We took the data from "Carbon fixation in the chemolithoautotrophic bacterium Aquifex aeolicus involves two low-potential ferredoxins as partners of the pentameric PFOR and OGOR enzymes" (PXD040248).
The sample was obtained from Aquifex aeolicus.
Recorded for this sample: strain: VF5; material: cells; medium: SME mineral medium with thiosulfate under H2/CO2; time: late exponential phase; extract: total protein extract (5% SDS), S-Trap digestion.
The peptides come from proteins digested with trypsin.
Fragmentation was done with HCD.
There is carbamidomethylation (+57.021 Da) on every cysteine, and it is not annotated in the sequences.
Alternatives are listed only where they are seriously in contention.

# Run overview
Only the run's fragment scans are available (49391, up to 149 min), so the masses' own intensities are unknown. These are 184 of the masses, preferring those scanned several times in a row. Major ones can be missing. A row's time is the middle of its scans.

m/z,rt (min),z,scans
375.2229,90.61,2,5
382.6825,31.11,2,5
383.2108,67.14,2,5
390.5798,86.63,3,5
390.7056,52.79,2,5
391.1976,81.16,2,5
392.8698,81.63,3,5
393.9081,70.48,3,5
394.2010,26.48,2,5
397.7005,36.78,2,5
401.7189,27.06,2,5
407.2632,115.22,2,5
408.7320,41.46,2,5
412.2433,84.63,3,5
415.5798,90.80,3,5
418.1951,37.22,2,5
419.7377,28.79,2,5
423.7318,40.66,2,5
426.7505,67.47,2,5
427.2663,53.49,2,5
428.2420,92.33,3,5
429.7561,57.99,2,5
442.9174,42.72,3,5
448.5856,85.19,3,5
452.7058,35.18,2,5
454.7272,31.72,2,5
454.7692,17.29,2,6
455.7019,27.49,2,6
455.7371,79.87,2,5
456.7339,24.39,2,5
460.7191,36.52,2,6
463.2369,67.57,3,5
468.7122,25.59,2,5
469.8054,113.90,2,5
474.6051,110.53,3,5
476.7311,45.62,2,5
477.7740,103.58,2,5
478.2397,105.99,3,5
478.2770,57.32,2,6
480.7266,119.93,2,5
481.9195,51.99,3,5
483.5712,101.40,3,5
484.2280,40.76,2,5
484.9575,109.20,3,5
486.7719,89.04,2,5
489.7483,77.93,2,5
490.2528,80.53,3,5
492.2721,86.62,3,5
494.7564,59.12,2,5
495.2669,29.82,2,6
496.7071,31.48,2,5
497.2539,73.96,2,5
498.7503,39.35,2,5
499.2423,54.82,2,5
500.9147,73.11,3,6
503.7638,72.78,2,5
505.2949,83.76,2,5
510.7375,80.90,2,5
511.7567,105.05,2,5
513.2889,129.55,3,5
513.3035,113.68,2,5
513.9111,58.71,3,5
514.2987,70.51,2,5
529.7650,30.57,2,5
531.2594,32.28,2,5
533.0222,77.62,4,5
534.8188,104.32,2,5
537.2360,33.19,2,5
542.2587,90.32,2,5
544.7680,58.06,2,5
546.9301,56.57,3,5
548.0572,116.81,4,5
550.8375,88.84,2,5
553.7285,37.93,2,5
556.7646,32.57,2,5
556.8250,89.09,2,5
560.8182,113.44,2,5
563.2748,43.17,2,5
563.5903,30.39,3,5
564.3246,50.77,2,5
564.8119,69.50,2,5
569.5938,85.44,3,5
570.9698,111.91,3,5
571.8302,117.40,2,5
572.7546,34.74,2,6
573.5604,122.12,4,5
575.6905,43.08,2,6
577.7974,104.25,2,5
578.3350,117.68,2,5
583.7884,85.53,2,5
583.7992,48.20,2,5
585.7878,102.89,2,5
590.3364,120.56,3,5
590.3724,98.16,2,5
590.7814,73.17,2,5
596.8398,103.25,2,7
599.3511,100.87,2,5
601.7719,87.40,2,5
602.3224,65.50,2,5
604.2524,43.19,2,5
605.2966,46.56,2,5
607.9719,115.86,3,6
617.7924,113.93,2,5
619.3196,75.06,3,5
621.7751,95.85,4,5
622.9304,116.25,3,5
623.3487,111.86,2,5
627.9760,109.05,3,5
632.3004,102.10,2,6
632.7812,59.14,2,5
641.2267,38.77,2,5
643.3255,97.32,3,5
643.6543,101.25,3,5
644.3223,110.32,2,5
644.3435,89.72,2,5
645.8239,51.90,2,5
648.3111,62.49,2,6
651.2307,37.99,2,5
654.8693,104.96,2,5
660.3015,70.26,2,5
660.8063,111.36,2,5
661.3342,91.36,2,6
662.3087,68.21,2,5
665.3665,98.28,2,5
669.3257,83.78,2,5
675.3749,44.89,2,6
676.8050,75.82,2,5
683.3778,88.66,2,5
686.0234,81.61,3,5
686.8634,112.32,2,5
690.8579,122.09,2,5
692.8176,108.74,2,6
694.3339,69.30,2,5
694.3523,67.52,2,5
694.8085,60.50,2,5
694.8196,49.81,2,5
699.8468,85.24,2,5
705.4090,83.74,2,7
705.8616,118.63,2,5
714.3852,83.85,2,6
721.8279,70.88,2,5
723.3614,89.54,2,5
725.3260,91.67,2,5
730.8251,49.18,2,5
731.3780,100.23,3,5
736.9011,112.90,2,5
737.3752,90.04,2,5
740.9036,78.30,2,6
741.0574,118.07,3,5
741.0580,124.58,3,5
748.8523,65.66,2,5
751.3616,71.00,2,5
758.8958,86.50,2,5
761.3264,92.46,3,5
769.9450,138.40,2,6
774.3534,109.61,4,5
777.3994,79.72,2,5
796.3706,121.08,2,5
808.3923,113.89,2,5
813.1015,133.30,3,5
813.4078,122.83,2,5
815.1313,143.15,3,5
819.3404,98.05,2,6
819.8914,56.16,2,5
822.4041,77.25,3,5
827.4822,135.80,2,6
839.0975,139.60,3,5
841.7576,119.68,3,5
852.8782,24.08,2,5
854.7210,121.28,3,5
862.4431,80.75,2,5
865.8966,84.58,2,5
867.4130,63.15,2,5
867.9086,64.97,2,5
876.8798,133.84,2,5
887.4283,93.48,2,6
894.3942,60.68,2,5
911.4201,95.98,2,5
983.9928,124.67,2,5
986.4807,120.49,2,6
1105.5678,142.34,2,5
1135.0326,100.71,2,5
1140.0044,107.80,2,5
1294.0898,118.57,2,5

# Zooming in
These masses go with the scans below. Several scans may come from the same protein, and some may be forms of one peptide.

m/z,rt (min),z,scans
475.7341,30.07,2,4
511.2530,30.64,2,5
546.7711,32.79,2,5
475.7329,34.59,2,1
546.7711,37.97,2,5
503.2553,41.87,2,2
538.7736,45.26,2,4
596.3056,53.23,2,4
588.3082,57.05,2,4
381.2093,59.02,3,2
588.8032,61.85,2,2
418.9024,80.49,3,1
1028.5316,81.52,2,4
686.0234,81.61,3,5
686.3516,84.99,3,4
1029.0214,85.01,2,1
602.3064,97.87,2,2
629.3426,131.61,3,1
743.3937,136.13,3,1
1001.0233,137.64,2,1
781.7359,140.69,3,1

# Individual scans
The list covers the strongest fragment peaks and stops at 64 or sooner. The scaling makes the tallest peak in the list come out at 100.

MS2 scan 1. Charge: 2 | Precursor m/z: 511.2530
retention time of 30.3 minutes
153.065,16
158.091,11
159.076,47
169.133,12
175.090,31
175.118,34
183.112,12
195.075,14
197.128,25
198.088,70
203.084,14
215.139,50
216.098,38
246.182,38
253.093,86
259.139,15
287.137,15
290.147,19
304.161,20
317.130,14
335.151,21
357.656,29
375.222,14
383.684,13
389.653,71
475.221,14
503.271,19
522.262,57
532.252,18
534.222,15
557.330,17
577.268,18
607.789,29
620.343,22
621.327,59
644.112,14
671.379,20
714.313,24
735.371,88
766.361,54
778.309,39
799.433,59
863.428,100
Match: ASGANVM(+15.99)EVK
Confidence: 0.99
Protein: Chaperonin GroEL (groEL, O67943)
Peak labels:
- b2, 159.076
- b3-H2O, 198.088
- b3, 216.098
- y2, 246.182
- a4, 259.139
- b4, 287.137
- y3, 375.222
- internal-VM(+15.99)EV, 475.221
- y4, 522.262
- y5-CH4SO, 557.330
- y5, 621.327
- y6, 735.371
- y8-CH4SO, 799.433
- y8, 863.428

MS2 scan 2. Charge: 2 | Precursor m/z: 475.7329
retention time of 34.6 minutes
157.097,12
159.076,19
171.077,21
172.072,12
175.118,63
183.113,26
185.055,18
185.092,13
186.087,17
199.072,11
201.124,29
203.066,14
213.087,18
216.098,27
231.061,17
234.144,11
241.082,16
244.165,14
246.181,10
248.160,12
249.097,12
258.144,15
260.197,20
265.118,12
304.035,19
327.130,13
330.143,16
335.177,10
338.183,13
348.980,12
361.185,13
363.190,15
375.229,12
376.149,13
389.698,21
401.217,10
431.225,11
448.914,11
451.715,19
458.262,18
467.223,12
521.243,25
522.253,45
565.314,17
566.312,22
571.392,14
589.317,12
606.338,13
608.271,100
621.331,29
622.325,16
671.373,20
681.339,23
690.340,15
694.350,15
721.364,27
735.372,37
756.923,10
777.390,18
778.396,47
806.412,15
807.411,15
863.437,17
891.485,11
Relative to scan 1, this peptide measures about 71.04 Da lighter. The peaks in common include scan 1's y2, y3, y4, y5, y6 and y8. Moved by the same mass: scan 1's b4 to 216.098 (b3 here).
Match: SGANVM(+15.99)EVK
Confidence: 0.99
Protein: Chaperonin GroEL (groEL, O67943)
Peak labels:
- b3, 216.098
- y2, 246.181
- b4, 330.143
- y3, 375.229
- y4-CH4SO, 458.262
- precursor-NH3^2, 467.223
- y4, 522.253
- y5, 621.331
- y6-CH4SO, 671.373
- y6, 735.372
- y7, 806.412
- y7 isotope, 807.411
- y8, 863.437

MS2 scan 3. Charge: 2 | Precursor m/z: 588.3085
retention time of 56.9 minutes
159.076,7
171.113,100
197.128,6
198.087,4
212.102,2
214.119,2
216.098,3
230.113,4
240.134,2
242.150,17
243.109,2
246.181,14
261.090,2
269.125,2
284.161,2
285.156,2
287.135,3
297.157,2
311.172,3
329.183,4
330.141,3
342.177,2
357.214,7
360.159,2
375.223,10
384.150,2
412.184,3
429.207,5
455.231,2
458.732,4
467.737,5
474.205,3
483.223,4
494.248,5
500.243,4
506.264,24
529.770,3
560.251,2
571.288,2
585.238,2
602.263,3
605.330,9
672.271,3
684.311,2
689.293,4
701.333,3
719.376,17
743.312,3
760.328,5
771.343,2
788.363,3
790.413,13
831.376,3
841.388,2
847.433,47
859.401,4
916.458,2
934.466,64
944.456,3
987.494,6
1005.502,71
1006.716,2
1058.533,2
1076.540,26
Match: VAASGANVMEVK
Confidence: 0.99
Protein: Chaperonin GroEL (groEL, O67943)
Peak labels:
- internal-AS, 159.076
- b2, 171.113
- internal-ASG-H2O, 198.087
- internal-AAS-H2O, 212.102
- internal-NV, 214.119
- internal-ASG, 216.098
- internal-AAS, 230.113
- b3, 242.150
- internal-GAN, 243.109
- y2, 246.181
- internal-ME, 261.090
- internal-ANV, 285.156
- internal-AASG, 287.135
- b4-H2O, 311.172
- b4, 329.183
- internal-SGAN, 330.141
- internal-GANV, 342.177
- y3-H2O, 357.214
- internal-VME, 360.159
- y3, 375.223
- y9-H2O^2, 458.732
- y9^2, 467.737
- internal-NVME, 474.205
- y10-H2O^2, 494.248
- y4, 506.264
- y11-H2O^2, 529.770
- b7, 571.288
- y5, 605.330
- y6, 719.376
- y7, 790.413
- y8, 847.433
- y9-H2O, 916.458
- y9, 934.466
- y10-H2O, 987.494
- y10, 1005.502
- y11-H2O, 1058.533
- y11, 1076.540

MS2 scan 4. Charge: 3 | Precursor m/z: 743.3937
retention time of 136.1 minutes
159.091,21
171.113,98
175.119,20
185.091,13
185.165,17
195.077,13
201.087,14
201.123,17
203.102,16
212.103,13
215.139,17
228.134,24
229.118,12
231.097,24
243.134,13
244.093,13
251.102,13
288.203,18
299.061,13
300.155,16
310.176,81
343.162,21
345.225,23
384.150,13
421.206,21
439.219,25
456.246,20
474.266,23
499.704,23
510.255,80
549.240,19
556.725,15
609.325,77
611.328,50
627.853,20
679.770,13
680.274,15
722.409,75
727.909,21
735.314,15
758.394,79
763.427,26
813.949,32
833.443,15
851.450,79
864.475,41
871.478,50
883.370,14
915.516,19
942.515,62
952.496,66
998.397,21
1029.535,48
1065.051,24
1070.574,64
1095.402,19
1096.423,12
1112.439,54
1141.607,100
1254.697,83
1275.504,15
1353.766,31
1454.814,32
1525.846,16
Match: VAGDGTTTATVLAQAIFHEGLR
Confidence: 0.99
Protein: Chaperonin GroEL (groEL, O67943)
Peak labels:
- b2, 171.113
- y1, 175.119
- internal-TT-H2O, 185.091
- internal-TV, 201.123
- internal-TT, 203.102
- b3, 228.134
- internal-AGD, 244.093
- y2, 288.203
- internal-EGL, 300.155
- b4, 343.162
- y3, 345.225
- y4, 474.266
- y5, 611.328
- y11^2, 627.853
- y13^2, 727.909
- y6, 758.394
- y14^2, 763.427
- y15^2, 813.949
- y16^2, 864.475
- y7, 871.478
- y8, 942.515
- y20^2, 1029.535
- y21^2, 1065.051
- y9, 1070.574
- y10, 1141.607
- y11, 1254.697
- y12, 1353.766
- y13, 1454.814
- y14, 1525.846

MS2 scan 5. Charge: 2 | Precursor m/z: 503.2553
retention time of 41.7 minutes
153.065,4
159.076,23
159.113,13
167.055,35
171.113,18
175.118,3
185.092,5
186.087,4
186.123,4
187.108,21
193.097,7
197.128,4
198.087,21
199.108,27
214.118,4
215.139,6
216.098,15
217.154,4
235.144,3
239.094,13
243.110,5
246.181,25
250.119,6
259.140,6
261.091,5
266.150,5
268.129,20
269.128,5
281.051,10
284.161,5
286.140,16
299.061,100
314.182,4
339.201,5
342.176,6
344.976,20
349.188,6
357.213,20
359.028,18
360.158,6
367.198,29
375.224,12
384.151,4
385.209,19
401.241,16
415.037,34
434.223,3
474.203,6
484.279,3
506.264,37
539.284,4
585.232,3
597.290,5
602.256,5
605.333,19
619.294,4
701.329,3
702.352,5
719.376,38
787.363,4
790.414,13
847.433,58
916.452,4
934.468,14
Relative to scan 1, this peptide measures about 16.00 Da lighter. Recurring here: that scan's b2, b3, y2 and y3. Moved by the same mass: that scan's y4 to 506.264, y5 to 605.333, y6 to 719.376, y8 to 847.433.
Match: ASGANVMEVK
Confidence: 0.99
Protein: Chaperonin GroEL (groEL, O67943)
Peak labels:
- b2, 159.076
- b3-H2O, 198.087
- b3, 216.098
- internal-GAN, 243.110
- y2, 246.181
- b4-H2O, 269.128
- internal-GANV, 342.176
- y3-H2O, 357.213
- internal-VME, 360.158
- y3, 375.224
- b5-NH3, 384.151
- internal-NVME, 474.203
- y4, 506.264
- y5, 605.333
- y6-NH3, 702.352
- y6, 719.376
- y7, 790.414
- y8, 847.433
- y9-H2O, 916.452
- y9, 934.468

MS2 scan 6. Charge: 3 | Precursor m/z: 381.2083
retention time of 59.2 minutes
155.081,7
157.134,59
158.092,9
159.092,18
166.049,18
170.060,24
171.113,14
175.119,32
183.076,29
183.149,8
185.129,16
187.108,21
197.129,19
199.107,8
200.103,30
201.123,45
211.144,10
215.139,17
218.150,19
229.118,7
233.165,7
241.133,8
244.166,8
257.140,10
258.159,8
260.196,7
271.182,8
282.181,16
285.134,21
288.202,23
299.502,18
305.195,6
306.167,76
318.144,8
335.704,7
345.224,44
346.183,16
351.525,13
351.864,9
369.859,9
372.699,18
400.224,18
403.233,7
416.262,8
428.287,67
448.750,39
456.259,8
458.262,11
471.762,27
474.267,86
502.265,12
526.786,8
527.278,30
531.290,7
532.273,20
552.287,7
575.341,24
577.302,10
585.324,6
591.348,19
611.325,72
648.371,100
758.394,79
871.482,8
Against scan 4, this peptide measures about 1086.56 Da lighter. Recurring here: scan 4's y1, y2, y3, y4, y5, y6 and y7.
Match: AQAIFHEGLR
Confidence: 0.99
Protein: Chaperonin GroEL (groEL, O67943)
Peak labels:
- internal-AI-CO, 157.134
- y1-NH3, 158.092
- internal-GL, 171.113
- y1, 175.119
- b2-NH3, 183.076
- internal-AI, 185.129
- b2, 200.103
- internal-FH-CO, 257.140
- internal-FH, 285.134
- y2, 288.202
- y5^2, 306.167
- y3, 345.224
- y4-H2O, 456.259
- y8^2, 471.762
- y4, 474.267
- y9-H2O^2, 526.786
- y9-NH3^2, 527.278
- b5, 531.290
- y5, 611.325
- y6, 758.394
- y7, 871.482

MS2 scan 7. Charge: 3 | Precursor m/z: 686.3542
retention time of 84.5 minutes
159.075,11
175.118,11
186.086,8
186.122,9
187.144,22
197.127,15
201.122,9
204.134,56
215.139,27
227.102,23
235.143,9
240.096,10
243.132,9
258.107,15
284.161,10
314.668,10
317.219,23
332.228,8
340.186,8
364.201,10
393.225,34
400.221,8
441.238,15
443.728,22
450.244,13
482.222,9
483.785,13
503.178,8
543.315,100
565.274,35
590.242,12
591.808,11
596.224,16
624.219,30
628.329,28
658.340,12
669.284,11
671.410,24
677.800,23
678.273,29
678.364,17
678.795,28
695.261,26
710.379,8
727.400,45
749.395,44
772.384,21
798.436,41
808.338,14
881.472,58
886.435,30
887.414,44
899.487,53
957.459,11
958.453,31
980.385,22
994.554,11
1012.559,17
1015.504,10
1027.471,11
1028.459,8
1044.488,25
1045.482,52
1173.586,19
Match: KEIEQVATISAN(+0.98)NDPEIGK
Confidence: 0.95
Protein: Chaperonin GroEL (groEL, O67943)
Peak labels:
- internal-SA, 159.075
- y2-H2O, 186.122
- internal-TI-CO, 187.144
- internal-TI-H2O, 197.127
- internal-IS, 201.122
- y2, 204.134
- internal-TI, 215.139
- internal-PE, 227.102
- internal-EQ-H2O, 240.096
- internal-EI, 243.132
- internal-EQ, 258.107
- b5^2, 314.668
- y3, 317.219
- internal-PEI, 340.186
- b6^2, 364.201
- internal-QVAT, 400.221
- b8-H2O^2, 441.238
- b8^2, 450.244
- y5, 543.315
- b5, 628.329
- y6, 658.340
- b6-NH3, 710.379
- b6, 727.400
- y7, 772.384
- b7, 798.436
- b8-H2O, 881.472
- y8, 887.414
- b8, 899.487
- y9, 958.453
- b9-H2O, 994.554
- b9, 1012.559
- y10-H2O, 1027.471
- y10-NH3, 1028.459
- y10, 1045.482

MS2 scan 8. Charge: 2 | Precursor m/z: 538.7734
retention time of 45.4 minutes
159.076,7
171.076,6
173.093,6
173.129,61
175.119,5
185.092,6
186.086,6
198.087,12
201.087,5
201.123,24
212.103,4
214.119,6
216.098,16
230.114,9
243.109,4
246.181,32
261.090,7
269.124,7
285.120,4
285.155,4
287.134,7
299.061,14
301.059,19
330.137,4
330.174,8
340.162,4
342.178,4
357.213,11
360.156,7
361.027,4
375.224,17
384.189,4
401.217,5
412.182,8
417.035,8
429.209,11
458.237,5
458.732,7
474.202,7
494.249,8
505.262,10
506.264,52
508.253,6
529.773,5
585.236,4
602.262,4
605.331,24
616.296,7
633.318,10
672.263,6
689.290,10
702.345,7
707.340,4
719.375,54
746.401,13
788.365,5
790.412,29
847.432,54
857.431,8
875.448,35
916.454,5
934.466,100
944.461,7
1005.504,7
Against scan 5, the neutral mass is about 71.04 Da heavier. Shared peaks include that scan's y2, y3, y4, y5, y6, y7, y8 and y9. Shifted by that mass: scan 5's b2 to 230.114 (b3 here), b3 to 287.134 (b4 here).
Match: AASGANVMEVK
Confidence: 0.99
Protein: Chaperonin GroEL (groEL, O67943)
Peak labels:
- internal-AS, 159.076
- internal-AN, 186.086
- internal-ASG-H2O, 198.087
- b3-H2O, 212.103
- internal-NV, 214.119
- internal-ASG, 216.098
- b3, 230.114
- internal-GAN, 243.109
- y2, 246.181
- internal-ME, 261.090
- b4-H2O, 269.124
- internal-ANV, 285.155
- b4, 287.134
- b5-H2O, 340.162
- internal-GANV, 342.178
- y3-H2O, 357.213
- internal-VME, 360.156
- y3, 375.224
- y9-H2O^2, 458.732
- internal-NVME, 474.202
- y10-H2O^2, 494.249
- y4, 506.264
- precursor-H2O^2, 529.773
- y5, 605.331
- y6-NH3, 702.345
- y6, 719.375
- y7, 790.412
- y8, 847.432
- y9-H2O, 916.454
- y9, 934.466
- y10, 1005.504

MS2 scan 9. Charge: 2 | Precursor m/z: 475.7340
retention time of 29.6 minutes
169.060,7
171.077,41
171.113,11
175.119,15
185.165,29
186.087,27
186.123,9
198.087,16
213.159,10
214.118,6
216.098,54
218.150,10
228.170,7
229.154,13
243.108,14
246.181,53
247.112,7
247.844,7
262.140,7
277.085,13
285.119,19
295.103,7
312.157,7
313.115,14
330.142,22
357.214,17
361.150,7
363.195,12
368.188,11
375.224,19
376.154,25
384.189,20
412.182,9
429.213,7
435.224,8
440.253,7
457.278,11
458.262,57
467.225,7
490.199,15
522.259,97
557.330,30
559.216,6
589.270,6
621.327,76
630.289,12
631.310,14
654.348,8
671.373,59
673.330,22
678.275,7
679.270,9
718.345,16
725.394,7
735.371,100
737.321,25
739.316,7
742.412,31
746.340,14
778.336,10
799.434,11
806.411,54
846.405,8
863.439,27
The same precursor as scan 2, but 5 min earlier. Shared peaks include that scan's b3, b4, y2, y3, y4, y5, y6 and y7.
Match: SGANVM(+15.99)EVK
Confidence: 0.99
Protein: Chaperonin GroEL (groEL, O67943)
Peak labels:
- internal-AN, 186.087
- internal-NV-CO, 186.123
- b3-H2O, 198.087
- internal-NV, 214.118
- b3, 216.098
- y2-H2O, 228.170
- y2-NH3, 229.154
- internal-GAN, 243.108
- y2, 246.181
- internal-VM(+15.99), 247.112
- internal-M(+15.99)E, 277.085
- b4-NH3, 313.115
- b4, 330.142
- y3-H2O, 357.214
- y6^2, 368.188
- y3, 375.224
- internal-VM(+15.99)E, 376.154
- b5-NH3, 412.182
- b5, 429.213
- y4-CH4SO, 458.262
- precursor-NH3^2, 467.225
- internal-NVM(+15.99)E, 490.199
- y4, 522.259
- y5-CH4SO, 557.330
- b6-NH3, 559.216
- y5, 621.327
- y6-CH4SO, 671.373
- y6-NH3, 718.345
- y6, 735.371
- y7-CH4SO, 742.412
- y8-CH4SO, 799.434
- y7, 806.411
- y8-NH3, 846.405

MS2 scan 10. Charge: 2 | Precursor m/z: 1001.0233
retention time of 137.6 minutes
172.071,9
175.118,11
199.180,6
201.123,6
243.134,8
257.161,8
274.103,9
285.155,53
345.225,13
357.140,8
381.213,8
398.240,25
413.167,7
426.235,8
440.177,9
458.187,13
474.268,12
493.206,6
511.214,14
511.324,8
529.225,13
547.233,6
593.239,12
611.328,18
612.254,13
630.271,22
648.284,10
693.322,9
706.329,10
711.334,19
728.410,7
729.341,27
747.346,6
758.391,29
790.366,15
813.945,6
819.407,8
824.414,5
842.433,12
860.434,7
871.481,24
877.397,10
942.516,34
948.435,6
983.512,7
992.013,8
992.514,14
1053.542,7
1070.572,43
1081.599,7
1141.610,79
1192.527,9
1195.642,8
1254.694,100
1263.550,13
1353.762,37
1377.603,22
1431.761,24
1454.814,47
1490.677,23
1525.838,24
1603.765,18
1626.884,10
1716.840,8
Against scan 4, this peptide measures about 227.13 Da lighter. The peaks in common include scan 4's y8, y9, y10, y11, y12, y13, y14 and y15^2.
Match: DGTTTATVLAQAIFHEGLR
Confidence: 0.99
Protein: Chaperonin GroEL (groEL, O67943)
Peak labels:
- y1, 175.118
- internal-TV, 201.123
- b3, 274.103
- y3, 345.225
- b4-H2O, 357.140
- b5-H2O, 458.187
- y4, 474.268
- b6-H2O, 529.225
- b6, 547.233
- y5, 611.328
- b7-H2O, 630.271
- b7, 648.284
- b8-H2O, 729.341
- b8, 747.346
- y6, 758.391
- y15^2, 813.945
- b9-H2O, 842.433
- b9, 860.434
- y7, 871.481
- y8, 942.516
- precursor-H2O^2, 992.013
- precursor-NH3^2, 992.514
- y9-NH3, 1053.542
- y9, 1070.572
- y10, 1141.610
- y11, 1254.694
- y12, 1353.762
- y13, 1454.814
- y14, 1525.838
- y15, 1626.884

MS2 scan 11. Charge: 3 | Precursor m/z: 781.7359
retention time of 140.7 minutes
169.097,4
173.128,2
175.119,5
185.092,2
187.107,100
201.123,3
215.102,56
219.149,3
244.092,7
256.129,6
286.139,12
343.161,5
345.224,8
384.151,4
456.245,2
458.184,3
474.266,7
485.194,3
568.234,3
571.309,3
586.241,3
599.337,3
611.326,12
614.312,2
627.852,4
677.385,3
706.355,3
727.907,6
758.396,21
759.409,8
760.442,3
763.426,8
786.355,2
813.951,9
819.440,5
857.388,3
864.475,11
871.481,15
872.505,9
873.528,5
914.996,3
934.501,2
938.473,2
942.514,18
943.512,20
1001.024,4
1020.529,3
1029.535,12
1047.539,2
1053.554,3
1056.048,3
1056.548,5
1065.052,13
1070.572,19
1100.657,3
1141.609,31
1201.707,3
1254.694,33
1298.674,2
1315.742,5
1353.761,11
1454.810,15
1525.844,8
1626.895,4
Against scan 4, the neutral mass is about 115.03 Da heavier. The peaks in common include scan 4's y13, y13^2, y14, y14^2, y15^2, y16^2, y20^2 and y21^2. Moved by the same mass: that scan's b2 to 286.139 (b3 here), b3 to 343.161 (b4 here), b4 to 458.184 (b5 here).
Match: DVAGDGTTTATVLAQAIFHEGLR
Confidence: 0.99
Protein: Chaperonin GroEL (groEL, O67943)
Peak labels:
- internal-TV-CO, 173.128
- y1, 175.119
- a2, 187.107
- internal-TV, 201.123
- b2, 215.102
- internal-AGD, 244.092
- b3, 286.139
- b4, 343.161
- y3, 345.224
- b5, 458.184
- y4, 474.266
- y10^2, 571.309
- y5, 611.326
- y11^2, 627.852
- y12^2, 677.385
- y13^2, 727.907
- y6, 758.396
- y14^2, 763.426
- y15^2, 813.951
- y16^2, 864.475
- y7, 871.481
- y17^2, 914.996
- y18-H2O^2, 934.501
- y8, 942.514
- y18^2, 943.512
- y19^2, 1001.024
- y20-H2O^2, 1020.529
- y20^2, 1029.535
- y9-NH3, 1053.554
- y21-H2O^2, 1056.048
- y21-NH3^2, 1056.548
- y21^2, 1065.052
- y9, 1070.572
- y10, 1141.609
- y11, 1254.694
- y12, 1353.761
- y13, 1454.810
- y14, 1525.844
- y15, 1626.895

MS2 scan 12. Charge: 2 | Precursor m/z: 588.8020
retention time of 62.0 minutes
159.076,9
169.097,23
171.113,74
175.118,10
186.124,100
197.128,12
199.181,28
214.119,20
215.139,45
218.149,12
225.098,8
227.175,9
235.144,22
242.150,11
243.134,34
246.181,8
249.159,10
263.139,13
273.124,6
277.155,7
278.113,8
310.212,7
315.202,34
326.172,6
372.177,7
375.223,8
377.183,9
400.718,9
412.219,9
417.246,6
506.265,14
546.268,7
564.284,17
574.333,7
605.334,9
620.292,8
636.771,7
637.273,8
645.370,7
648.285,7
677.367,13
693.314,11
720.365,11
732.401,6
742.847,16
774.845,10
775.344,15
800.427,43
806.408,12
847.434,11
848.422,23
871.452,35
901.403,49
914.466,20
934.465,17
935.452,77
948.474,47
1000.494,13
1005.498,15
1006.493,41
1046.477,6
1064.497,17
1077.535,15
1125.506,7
Relative to scan 3, the neutral mass is about 0.99 Da heavier. Recurring here: that scan's b2, b3, y2, y3, y4 and y5. Moved by the same mass: that scan's y6 to 720.365, y8 to 848.422, y9 to 935.452, y10 to 1006.493, y11 to 1077.535.
Match: VAASGAN(+0.98)VMEVK
Confidence: 0.99
Protein: Chaperonin GroEL (groEL, O67943)
Peak labels:
- b2, 171.113
- b3, 242.150
- y2, 246.181
- y3, 375.223
- y4, 506.265
- y5, 605.334
- y6, 720.365
- y8, 848.422
- y9, 935.452
- y10, 1006.493
- y11, 1077.535

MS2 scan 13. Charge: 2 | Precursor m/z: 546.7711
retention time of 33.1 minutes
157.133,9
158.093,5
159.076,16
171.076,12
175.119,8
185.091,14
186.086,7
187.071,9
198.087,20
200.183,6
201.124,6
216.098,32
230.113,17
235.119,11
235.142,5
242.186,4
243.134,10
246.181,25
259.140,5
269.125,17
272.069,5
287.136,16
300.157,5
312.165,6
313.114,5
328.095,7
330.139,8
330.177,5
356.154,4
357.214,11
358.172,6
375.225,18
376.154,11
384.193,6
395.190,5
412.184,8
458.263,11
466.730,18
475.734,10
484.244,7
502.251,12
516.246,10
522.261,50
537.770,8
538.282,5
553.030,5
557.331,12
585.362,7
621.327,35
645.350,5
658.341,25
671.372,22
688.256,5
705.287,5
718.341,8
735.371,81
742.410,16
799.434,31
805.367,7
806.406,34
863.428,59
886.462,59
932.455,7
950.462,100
Against scan 8, this peptide measures about 16.00 Da heavier. Shared peaks include that scan's b3, b4, y2 and y3. Moved by the same mass: scan 8's y4 to 522.261, y5 to 621.327, y6 to 735.371, y7 to 806.406, y8 to 863.428.
Match: AASGANVM(+15.99)EVK
Confidence: 0.99
Protein: Chaperonin GroEL (groEL, O67943)
Peak labels:
- internal-AN-CO, 158.093
- internal-AS, 159.076
- internal-AN, 186.086
- internal-ASG-H2O, 198.087
- internal-ASG, 216.098
- b3, 230.113
- y2, 246.181
- a4, 259.140
- b4-H2O, 269.125
- b4, 287.136
- internal-SGAN, 330.139
- a5, 330.177
- y3-H2O, 357.214
- b5, 358.172
- y3, 375.225
- internal-VM(+15.99)E, 376.154
- y7-NH3^2, 395.190
- y4-CH4SO, 458.263
- y9-H2O^2, 466.730
- y9^2, 475.734
- y10-H2O^2, 502.251
- y4, 522.261
- precursor-H2O^2, 537.770
- y5-CH4SO, 557.331
- y5, 621.327
- y6-CH4SO, 671.372
- y6-NH3, 718.341
- y6, 735.371
- y7-CH4SO, 742.410
- y8-CH4SO, 799.434
- y7, 806.406
- y8, 863.428
- y9-CH4SO, 886.462
- y9-H2O, 932.455
- y9, 950.462

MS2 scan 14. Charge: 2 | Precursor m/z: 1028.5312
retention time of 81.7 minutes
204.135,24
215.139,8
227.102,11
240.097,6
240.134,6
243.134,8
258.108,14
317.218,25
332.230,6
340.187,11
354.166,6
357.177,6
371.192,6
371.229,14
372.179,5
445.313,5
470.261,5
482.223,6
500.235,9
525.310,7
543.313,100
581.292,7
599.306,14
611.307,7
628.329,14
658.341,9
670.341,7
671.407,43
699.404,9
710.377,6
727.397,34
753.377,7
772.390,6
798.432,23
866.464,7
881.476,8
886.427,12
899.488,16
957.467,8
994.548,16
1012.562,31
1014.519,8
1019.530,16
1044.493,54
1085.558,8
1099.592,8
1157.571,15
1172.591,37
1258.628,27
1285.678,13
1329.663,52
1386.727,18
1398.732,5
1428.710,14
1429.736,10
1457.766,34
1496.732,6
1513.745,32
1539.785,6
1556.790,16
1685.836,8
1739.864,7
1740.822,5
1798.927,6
Compared with scan 7, this peptide measures about 0.99 Da lighter. The peaks in common include scan 7's b7, b8, b9, y2, y3, y5, y6 and y7. Shifted by that mass: scan 7's y8 to 886.427, y9 to 957.467, y10 to 1044.493.
Match: KEIEQVATISANNDPEIGK
Confidence: 0.99
Protein: Chaperonin GroEL (groEL, O67943)
Peak labels:
- y2, 204.135
- internal-TI, 215.139
- internal-PE, 227.102
- internal-EQ-H2O, 240.097
- b2-H2O, 240.134
- internal-EI, 243.134
- internal-EQ, 258.108
- y3, 317.218
- internal-PEI, 340.187
- internal-EIE-H2O, 354.166
- internal-EQV, 357.177
- internal-IEQ, 371.192
- b3, 371.229
- internal-EIE, 372.179
- internal-IEQV, 470.261
- internal-EIEQ, 500.235
- y5-H2O, 525.310
- y5, 543.313
- b5-NH3, 611.307
- b5, 628.329
- y6, 658.341
- a6, 699.404
- b6-NH3, 710.377
- b6, 727.397
- y7, 772.390
- b7, 798.432
- b8-H2O, 881.476
- y8, 886.427
- b8, 899.488
- y9, 957.467
- b9-H2O, 994.548
- b9, 1012.562
- precursor-H2O^2, 1019.530
- y10, 1044.493
- b10, 1099.592
- y11, 1157.571
- y12, 1258.628
- y13, 1329.663
- b13, 1398.732
- b14-NH3, 1496.732
- b14, 1513.745
- y15, 1556.790
- y16, 1685.836
- b16, 1739.864
- y17, 1798.927

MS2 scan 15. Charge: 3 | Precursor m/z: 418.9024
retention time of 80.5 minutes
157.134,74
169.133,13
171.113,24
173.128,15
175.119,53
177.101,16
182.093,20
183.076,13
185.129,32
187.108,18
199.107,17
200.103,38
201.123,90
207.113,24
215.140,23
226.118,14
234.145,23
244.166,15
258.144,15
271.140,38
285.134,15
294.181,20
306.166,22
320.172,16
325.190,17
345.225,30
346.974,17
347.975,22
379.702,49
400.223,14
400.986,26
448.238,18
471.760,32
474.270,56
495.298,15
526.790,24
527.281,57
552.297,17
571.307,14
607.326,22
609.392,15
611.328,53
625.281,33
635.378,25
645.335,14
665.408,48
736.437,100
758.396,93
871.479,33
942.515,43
Relative to scan 6, this peptide measures about 113.08 Da heavier. Shared peaks include that scan's y1, y3, y4, y5, y5^2, y6, y7 and y8^2.
Match: LAQAIFHEGLR
Confidence: 0.99
Protein: Chaperonin GroEL (groEL, O67943)
Peak labels:
- a2, 157.134
- internal-GL, 171.113
- y1, 175.119
- b2, 185.129
- internal-AQ, 200.103
- internal-AQA, 271.140
- internal-FH, 285.134
- y5^2, 306.166
- y3, 345.225
- y6^2, 379.702
- y8^2, 471.760
- y4, 474.270
- y9-H2O^2, 526.790
- y9-NH3^2, 527.281
- y10^2, 571.307
- y5, 611.328
- y6, 758.396
- y7, 871.479
- y8, 942.515

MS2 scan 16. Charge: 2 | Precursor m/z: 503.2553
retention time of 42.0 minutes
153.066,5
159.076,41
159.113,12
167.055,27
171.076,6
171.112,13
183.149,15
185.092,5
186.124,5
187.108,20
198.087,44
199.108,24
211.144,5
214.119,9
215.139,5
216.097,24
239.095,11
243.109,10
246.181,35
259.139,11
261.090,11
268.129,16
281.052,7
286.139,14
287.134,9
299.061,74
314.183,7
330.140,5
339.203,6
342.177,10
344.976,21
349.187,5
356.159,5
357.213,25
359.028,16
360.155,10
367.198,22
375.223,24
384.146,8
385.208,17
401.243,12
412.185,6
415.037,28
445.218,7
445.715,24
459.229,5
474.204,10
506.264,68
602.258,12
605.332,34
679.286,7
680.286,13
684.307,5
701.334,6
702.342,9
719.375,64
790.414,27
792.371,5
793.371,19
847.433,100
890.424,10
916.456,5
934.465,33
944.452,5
The same precursor as scan 5 and at about the same time. Recurring here: that scan's y2, y3, y4, y5, y6, y7, y8 and y9.
Match: ASGANVMEVK
Confidence: 0.99
Protein: Chaperonin GroEL (groEL, O67943)
Peak labels:
- b2, 159.076
- internal-NV-CO, 186.124
- b3-H2O, 198.087
- internal-NV, 214.119
- b3, 216.097
- internal-GAN, 243.109
- y2, 246.181
- a4, 259.139
- internal-ME, 261.090
- b4, 287.134
- internal-SGAN, 330.140
- internal-GANV, 342.177
- y3-H2O, 357.213
- y3, 375.223
- internal-VMEV, 459.229
- internal-NVME, 474.204
- y4, 506.264
- y5, 605.332
- y6-NH3, 702.342
- y6, 719.375
- y7, 790.414
- y8, 847.433
- y9-H2O, 916.456
- y9, 934.465

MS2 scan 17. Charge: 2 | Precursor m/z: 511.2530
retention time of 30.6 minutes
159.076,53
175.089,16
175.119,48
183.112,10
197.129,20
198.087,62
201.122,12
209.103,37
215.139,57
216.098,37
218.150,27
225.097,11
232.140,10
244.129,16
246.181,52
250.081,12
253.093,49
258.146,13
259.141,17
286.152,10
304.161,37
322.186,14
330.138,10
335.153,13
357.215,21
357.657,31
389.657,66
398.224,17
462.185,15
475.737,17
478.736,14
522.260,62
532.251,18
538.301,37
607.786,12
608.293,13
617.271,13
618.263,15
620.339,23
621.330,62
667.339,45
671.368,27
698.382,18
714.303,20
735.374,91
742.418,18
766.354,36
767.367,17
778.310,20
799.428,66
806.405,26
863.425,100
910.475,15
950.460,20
Same precursor as scan 1 and at about the same time. Recurring here: that scan's b2, b3, y2, y4, y5, y6 and y8.
Match: ASGANVM(+15.99)EVK
Confidence: 0.99
Protein: Chaperonin GroEL (groEL, O67943)
Peak labels:
- b2, 159.076
- b3-H2O, 198.087
- b3, 216.098
- y2, 246.181
- internal-SGAN, 330.138
- y3-H2O, 357.215
- y9^2, 475.737
- y4, 522.260
- y5, 621.330
- y6-CH4SO, 671.368
- y6, 735.374
- y8-CH4SO, 799.428
- y7, 806.405
- y8, 863.425
- y9, 950.460

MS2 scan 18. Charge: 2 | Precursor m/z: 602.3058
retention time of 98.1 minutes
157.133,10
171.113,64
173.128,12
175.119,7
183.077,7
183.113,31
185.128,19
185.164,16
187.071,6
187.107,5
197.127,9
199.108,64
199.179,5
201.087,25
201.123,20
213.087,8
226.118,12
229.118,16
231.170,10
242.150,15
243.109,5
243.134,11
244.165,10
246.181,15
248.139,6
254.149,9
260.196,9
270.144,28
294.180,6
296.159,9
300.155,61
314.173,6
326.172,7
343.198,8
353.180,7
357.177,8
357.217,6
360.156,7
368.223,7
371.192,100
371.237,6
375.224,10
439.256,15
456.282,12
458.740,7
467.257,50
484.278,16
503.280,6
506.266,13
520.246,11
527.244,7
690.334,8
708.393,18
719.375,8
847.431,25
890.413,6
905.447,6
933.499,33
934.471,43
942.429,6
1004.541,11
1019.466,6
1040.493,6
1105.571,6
Compared with scan 3, this peptide measures about 27.99 Da heavier. The peaks in common include that scan's y2, y3, y4, y6, y8 and y9. Moved by the same mass: scan 3's b2 to 199.108, b3 to 270.144, b4 to 357.177.
Match: (+27.99)-VAASGANVMEVK
Confidence: 0.85
Protein: Chaperonin GroEL (groEL, O67943)
Peak labels:
- a2, 171.113
- b2, 199.108
- a3, 242.150
- internal-GAN, 243.109
- y2, 246.181
- b3, 270.144
- b4, 357.177
- y3-H2O, 357.217
- internal-VME, 360.156
- y3, 375.224
- y4, 506.266
- y6, 719.375
- y8, 847.431
- y9, 934.471

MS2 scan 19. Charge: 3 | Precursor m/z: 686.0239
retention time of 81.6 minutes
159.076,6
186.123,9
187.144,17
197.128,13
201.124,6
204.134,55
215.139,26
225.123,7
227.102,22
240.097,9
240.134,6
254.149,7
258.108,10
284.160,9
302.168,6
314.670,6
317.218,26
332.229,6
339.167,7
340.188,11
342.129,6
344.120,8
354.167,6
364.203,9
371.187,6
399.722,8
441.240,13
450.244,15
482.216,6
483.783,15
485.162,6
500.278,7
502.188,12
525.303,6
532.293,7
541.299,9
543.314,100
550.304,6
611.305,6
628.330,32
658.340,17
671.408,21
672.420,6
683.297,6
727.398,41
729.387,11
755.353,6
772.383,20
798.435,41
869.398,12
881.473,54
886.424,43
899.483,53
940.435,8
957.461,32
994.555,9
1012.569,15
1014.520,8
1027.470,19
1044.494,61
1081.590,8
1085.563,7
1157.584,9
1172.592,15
The same neutral mass as scan 14, at another charge and at about the same time. Recurring here: scan 14's y3, y5, y6, y7, y8, y9, y10 and y11.
Match: KEIEQVATISANNDPEIGK
Confidence: 0.99
Protein: Chaperonin GroEL (groEL, O67943)
Peak labels:
- internal-SA, 159.076
- y2-H2O, 186.123
- internal-TI-CO, 187.144
- internal-TI-H2O, 197.128
- internal-IS, 201.124
- y2, 204.134
- internal-TI, 215.139
- internal-PE, 227.102
- internal-EQ-H2O, 240.097
- b2-H2O, 240.134
- internal-EQ, 258.108
- internal-TIS-H2O, 284.160
- internal-TIS, 302.168
- b5^2, 314.670
- y3, 317.218
- internal-PEI, 340.188
- internal-DPE, 342.129
- internal-NND, 344.120
- b6^2, 364.203
- b7^2, 399.722
- b8-H2O^2, 441.240
- b8^2, 450.244
- y5-H2O, 525.303
- b10-H2O^2, 541.299
- y5, 543.314
- b10^2, 550.304
- b5-NH3, 611.305
- b5, 628.330
- y6, 658.340
- b6, 727.398
- y7-NH3, 755.353
- y7, 772.383
- b7, 798.435
- y8-NH3, 869.398
- b8-H2O, 881.473
- y8, 886.424
- b8, 899.483
- y9-NH3, 940.435
- y9, 957.461
- b9-H2O, 994.555
- b9, 1012.569
- y10-NH3, 1027.470
- y10, 1044.494
- b10-H2O, 1081.590
- y11, 1157.584

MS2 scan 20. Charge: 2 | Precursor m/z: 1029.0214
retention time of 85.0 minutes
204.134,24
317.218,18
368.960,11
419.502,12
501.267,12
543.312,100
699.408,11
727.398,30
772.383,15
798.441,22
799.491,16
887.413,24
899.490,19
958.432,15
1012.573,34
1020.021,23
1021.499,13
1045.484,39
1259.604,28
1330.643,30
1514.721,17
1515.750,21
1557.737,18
The same neutral mass as scan 7, in a different charge state. Recurring here: scan 7's b9, y2, y3, y5, y7, y8, y9 and y10.
Match: KEIEQVATISAN(+0.98)NDPEIGK
Confidence: 0.95
Protein: Chaperonin GroEL (groEL, O67943)
Peak labels:
- y2, 204.134
- y3, 317.218
- y5, 543.312
- b6, 727.398
- y7, 772.383
- b7, 798.441
- y8, 887.413
- b8, 899.490
- y9, 958.432
- b9, 1012.573
- precursor-H2O^2, 1020.021
- y10, 1045.484
- y12, 1259.604
- y13, 1330.643
- b14, 1514.721

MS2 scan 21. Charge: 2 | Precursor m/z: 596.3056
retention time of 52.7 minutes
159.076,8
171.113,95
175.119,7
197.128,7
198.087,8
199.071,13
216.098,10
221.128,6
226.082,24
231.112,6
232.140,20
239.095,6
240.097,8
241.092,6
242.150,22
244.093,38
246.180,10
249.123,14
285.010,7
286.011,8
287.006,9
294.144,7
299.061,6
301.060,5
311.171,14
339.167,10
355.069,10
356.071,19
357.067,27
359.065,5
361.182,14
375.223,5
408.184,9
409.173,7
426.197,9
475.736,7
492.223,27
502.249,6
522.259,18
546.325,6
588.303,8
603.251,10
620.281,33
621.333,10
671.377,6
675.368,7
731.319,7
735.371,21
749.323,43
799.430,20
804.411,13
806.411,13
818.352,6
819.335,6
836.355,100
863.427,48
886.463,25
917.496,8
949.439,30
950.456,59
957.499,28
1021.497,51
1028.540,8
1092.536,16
Relative to scan 3, the neutral mass is about 15.99 Da heavier. Recurring here: that scan's b2, b3, y2 and y3. Shifted by that mass: scan 3's y4 to 522.259, y5 to 621.333, y6 to 735.371, y7 to 806.411, y8 to 863.427.
Match: VAASGANVM(+15.99)EVK
Confidence: 0.99
Protein: Chaperonin GroEL (groEL, O67943)
Peak labels:
- b2, 171.113
- internal-ASG-H2O, 198.087
- internal-ASG, 216.098
- b3, 242.150
- y2, 246.180
- b4-H2O, 311.171
- y3, 375.223
- y9^2, 475.736
- y10-H2O^2, 502.249
- y4, 522.259
- y5, 621.333
- y6, 735.371
- y8-CH4SO, 799.430
- y7, 806.411
- y8, 863.427
- y9-CH4SO, 886.463
- y9, 950.456
- y10-CH4SO, 957.499
- y10, 1021.497
- y11-CH4SO, 1028.540
- y11, 1092.536

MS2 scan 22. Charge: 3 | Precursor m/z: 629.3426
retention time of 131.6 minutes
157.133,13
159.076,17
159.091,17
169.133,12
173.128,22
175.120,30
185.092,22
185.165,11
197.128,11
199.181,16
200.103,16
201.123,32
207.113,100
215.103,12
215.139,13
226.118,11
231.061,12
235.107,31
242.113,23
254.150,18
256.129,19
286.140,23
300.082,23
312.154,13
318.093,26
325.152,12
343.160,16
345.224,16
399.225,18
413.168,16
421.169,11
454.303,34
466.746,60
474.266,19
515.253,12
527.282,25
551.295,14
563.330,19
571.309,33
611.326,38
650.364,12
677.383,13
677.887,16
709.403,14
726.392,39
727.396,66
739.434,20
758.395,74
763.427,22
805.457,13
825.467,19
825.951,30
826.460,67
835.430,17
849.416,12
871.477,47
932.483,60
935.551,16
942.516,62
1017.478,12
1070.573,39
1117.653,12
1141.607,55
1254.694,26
Relative to scan 10, this peptide measures about 115.03 Da lighter. Recurring here: scan 10's y4, y5, y6, y7, y8, y9, y10 and y11. Moved by the same mass: scan 10's b3 to 159.076 (b2 here).
Match: GTTTATVLAQAIFHEGLR
Confidence: 0.99
Protein: Chaperonin GroEL (groEL, O67943)
Peak labels:
- b2, 159.076
- y1, 175.120
- b3-H2O, 242.113
- b4-H2O, 343.160
- y3, 345.224
- y4, 474.266
- y9-NH3^2, 527.282
- y10^2, 571.309
- y5, 611.326
- y12^2, 677.383
- y12^2 isotope, 677.887
- b8-H2O, 727.396
- y6, 758.395
- y14^2, 763.427
- y7, 871.477
- y8, 942.516
- y9, 1070.573
- y10, 1141.607
- y11, 1254.694

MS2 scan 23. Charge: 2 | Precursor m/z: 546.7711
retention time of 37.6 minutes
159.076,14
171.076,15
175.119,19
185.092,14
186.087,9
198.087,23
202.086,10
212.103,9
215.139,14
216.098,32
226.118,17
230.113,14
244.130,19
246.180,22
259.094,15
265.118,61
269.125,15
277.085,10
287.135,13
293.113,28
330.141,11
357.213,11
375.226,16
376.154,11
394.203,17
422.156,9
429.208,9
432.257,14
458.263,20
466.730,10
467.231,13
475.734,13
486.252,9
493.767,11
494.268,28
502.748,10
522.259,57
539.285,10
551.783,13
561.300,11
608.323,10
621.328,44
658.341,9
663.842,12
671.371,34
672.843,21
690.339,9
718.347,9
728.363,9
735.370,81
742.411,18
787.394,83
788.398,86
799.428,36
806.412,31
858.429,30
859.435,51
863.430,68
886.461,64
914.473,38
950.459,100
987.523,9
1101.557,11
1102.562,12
Same precursor as scan 13, but 4 min later. Shared peaks include scan 13's y3, y4, y5, y6, y7, y8, y9 and y9^2.
Match: AASGANVM(+15.99)EVK
Confidence: 0.99
Protein: Chaperonin GroEL (groEL, O67943)
Peak labels:
- internal-ASG-H2O, 198.087
- b3-H2O, 212.103
- internal-ASG, 216.098
- b3, 230.113
- y2, 246.180
- b4-H2O, 269.125
- b4, 287.135
- internal-SGAN, 330.141
- y3-H2O, 357.213
- y3, 375.226
- internal-VM(+15.99)E, 376.154
- y4-CH4SO, 458.263
- y9-H2O^2, 466.730
- y9^2, 475.734
- y4, 522.259
- y5, 621.328
- y6-CH4SO, 671.371
- y6-NH3, 718.347
- y6, 735.370
- y7-CH4SO, 742.411
- y7-H2O, 788.398
- y8-CH4SO, 799.428
- y7, 806.412
- y8, 863.430
- y9-CH4SO, 886.461
- y9, 950.459

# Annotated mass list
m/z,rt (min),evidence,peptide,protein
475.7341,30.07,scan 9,SGANVM(+15.99)EVK,groEL
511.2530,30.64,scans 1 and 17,ASGANVM(+15.99)EVK,groEL
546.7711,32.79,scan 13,AASGANVM(+15.99)EVK,groEL
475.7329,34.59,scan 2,SGANVM(+15.99)EVK,groEL
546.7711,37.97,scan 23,AASGANVM(+15.99)EVK,groEL
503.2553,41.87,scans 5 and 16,ASGANVMEVK,groEL
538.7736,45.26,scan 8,AASGANVMEVK,groEL
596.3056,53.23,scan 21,VAASGANVM(+15.99)EVK,groEL
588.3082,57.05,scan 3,VAASGANVMEVK,groEL
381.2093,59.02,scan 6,AQAIFHEGLR,groEL
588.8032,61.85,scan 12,VAASGAN(+0.98)VMEVK,groEL
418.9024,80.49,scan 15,LAQAIFHEGLR,groEL
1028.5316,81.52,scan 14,KEIEQVATISANNDPEIGK,groEL
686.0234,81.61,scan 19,KEIEQVATISANNDPEIGK,groEL
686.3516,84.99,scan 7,KEIEQVATISAN(+0.98)NDPEIGK,groEL
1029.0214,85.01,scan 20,KEIEQVATISAN(+0.98)NDPEIGK,groEL
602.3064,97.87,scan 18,(+27.99)-VAASGANVMEVK,groEL
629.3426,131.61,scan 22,GTTTATVLAQAIFHEGLR,groEL
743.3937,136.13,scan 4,VAGDGTTTATVLAQAIFHEGLR,groEL
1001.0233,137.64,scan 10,DGTTTATVLAQAIFHEGLR,groEL
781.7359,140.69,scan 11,DVAGDGTTTATVLAQAIFHEGLR,groEL

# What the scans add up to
- Scans 1, 2, 3, 4, 5, 6, 7, 8, 9, 10, 11, 12, 13, 14, 15, 16, 17, 18, 19, 20, 21, 22 and 23: 11 peptides of Chaperonin GroEL (groEL, O67943). These scans cover residues 83-117 and 142-160 of its 545 residues.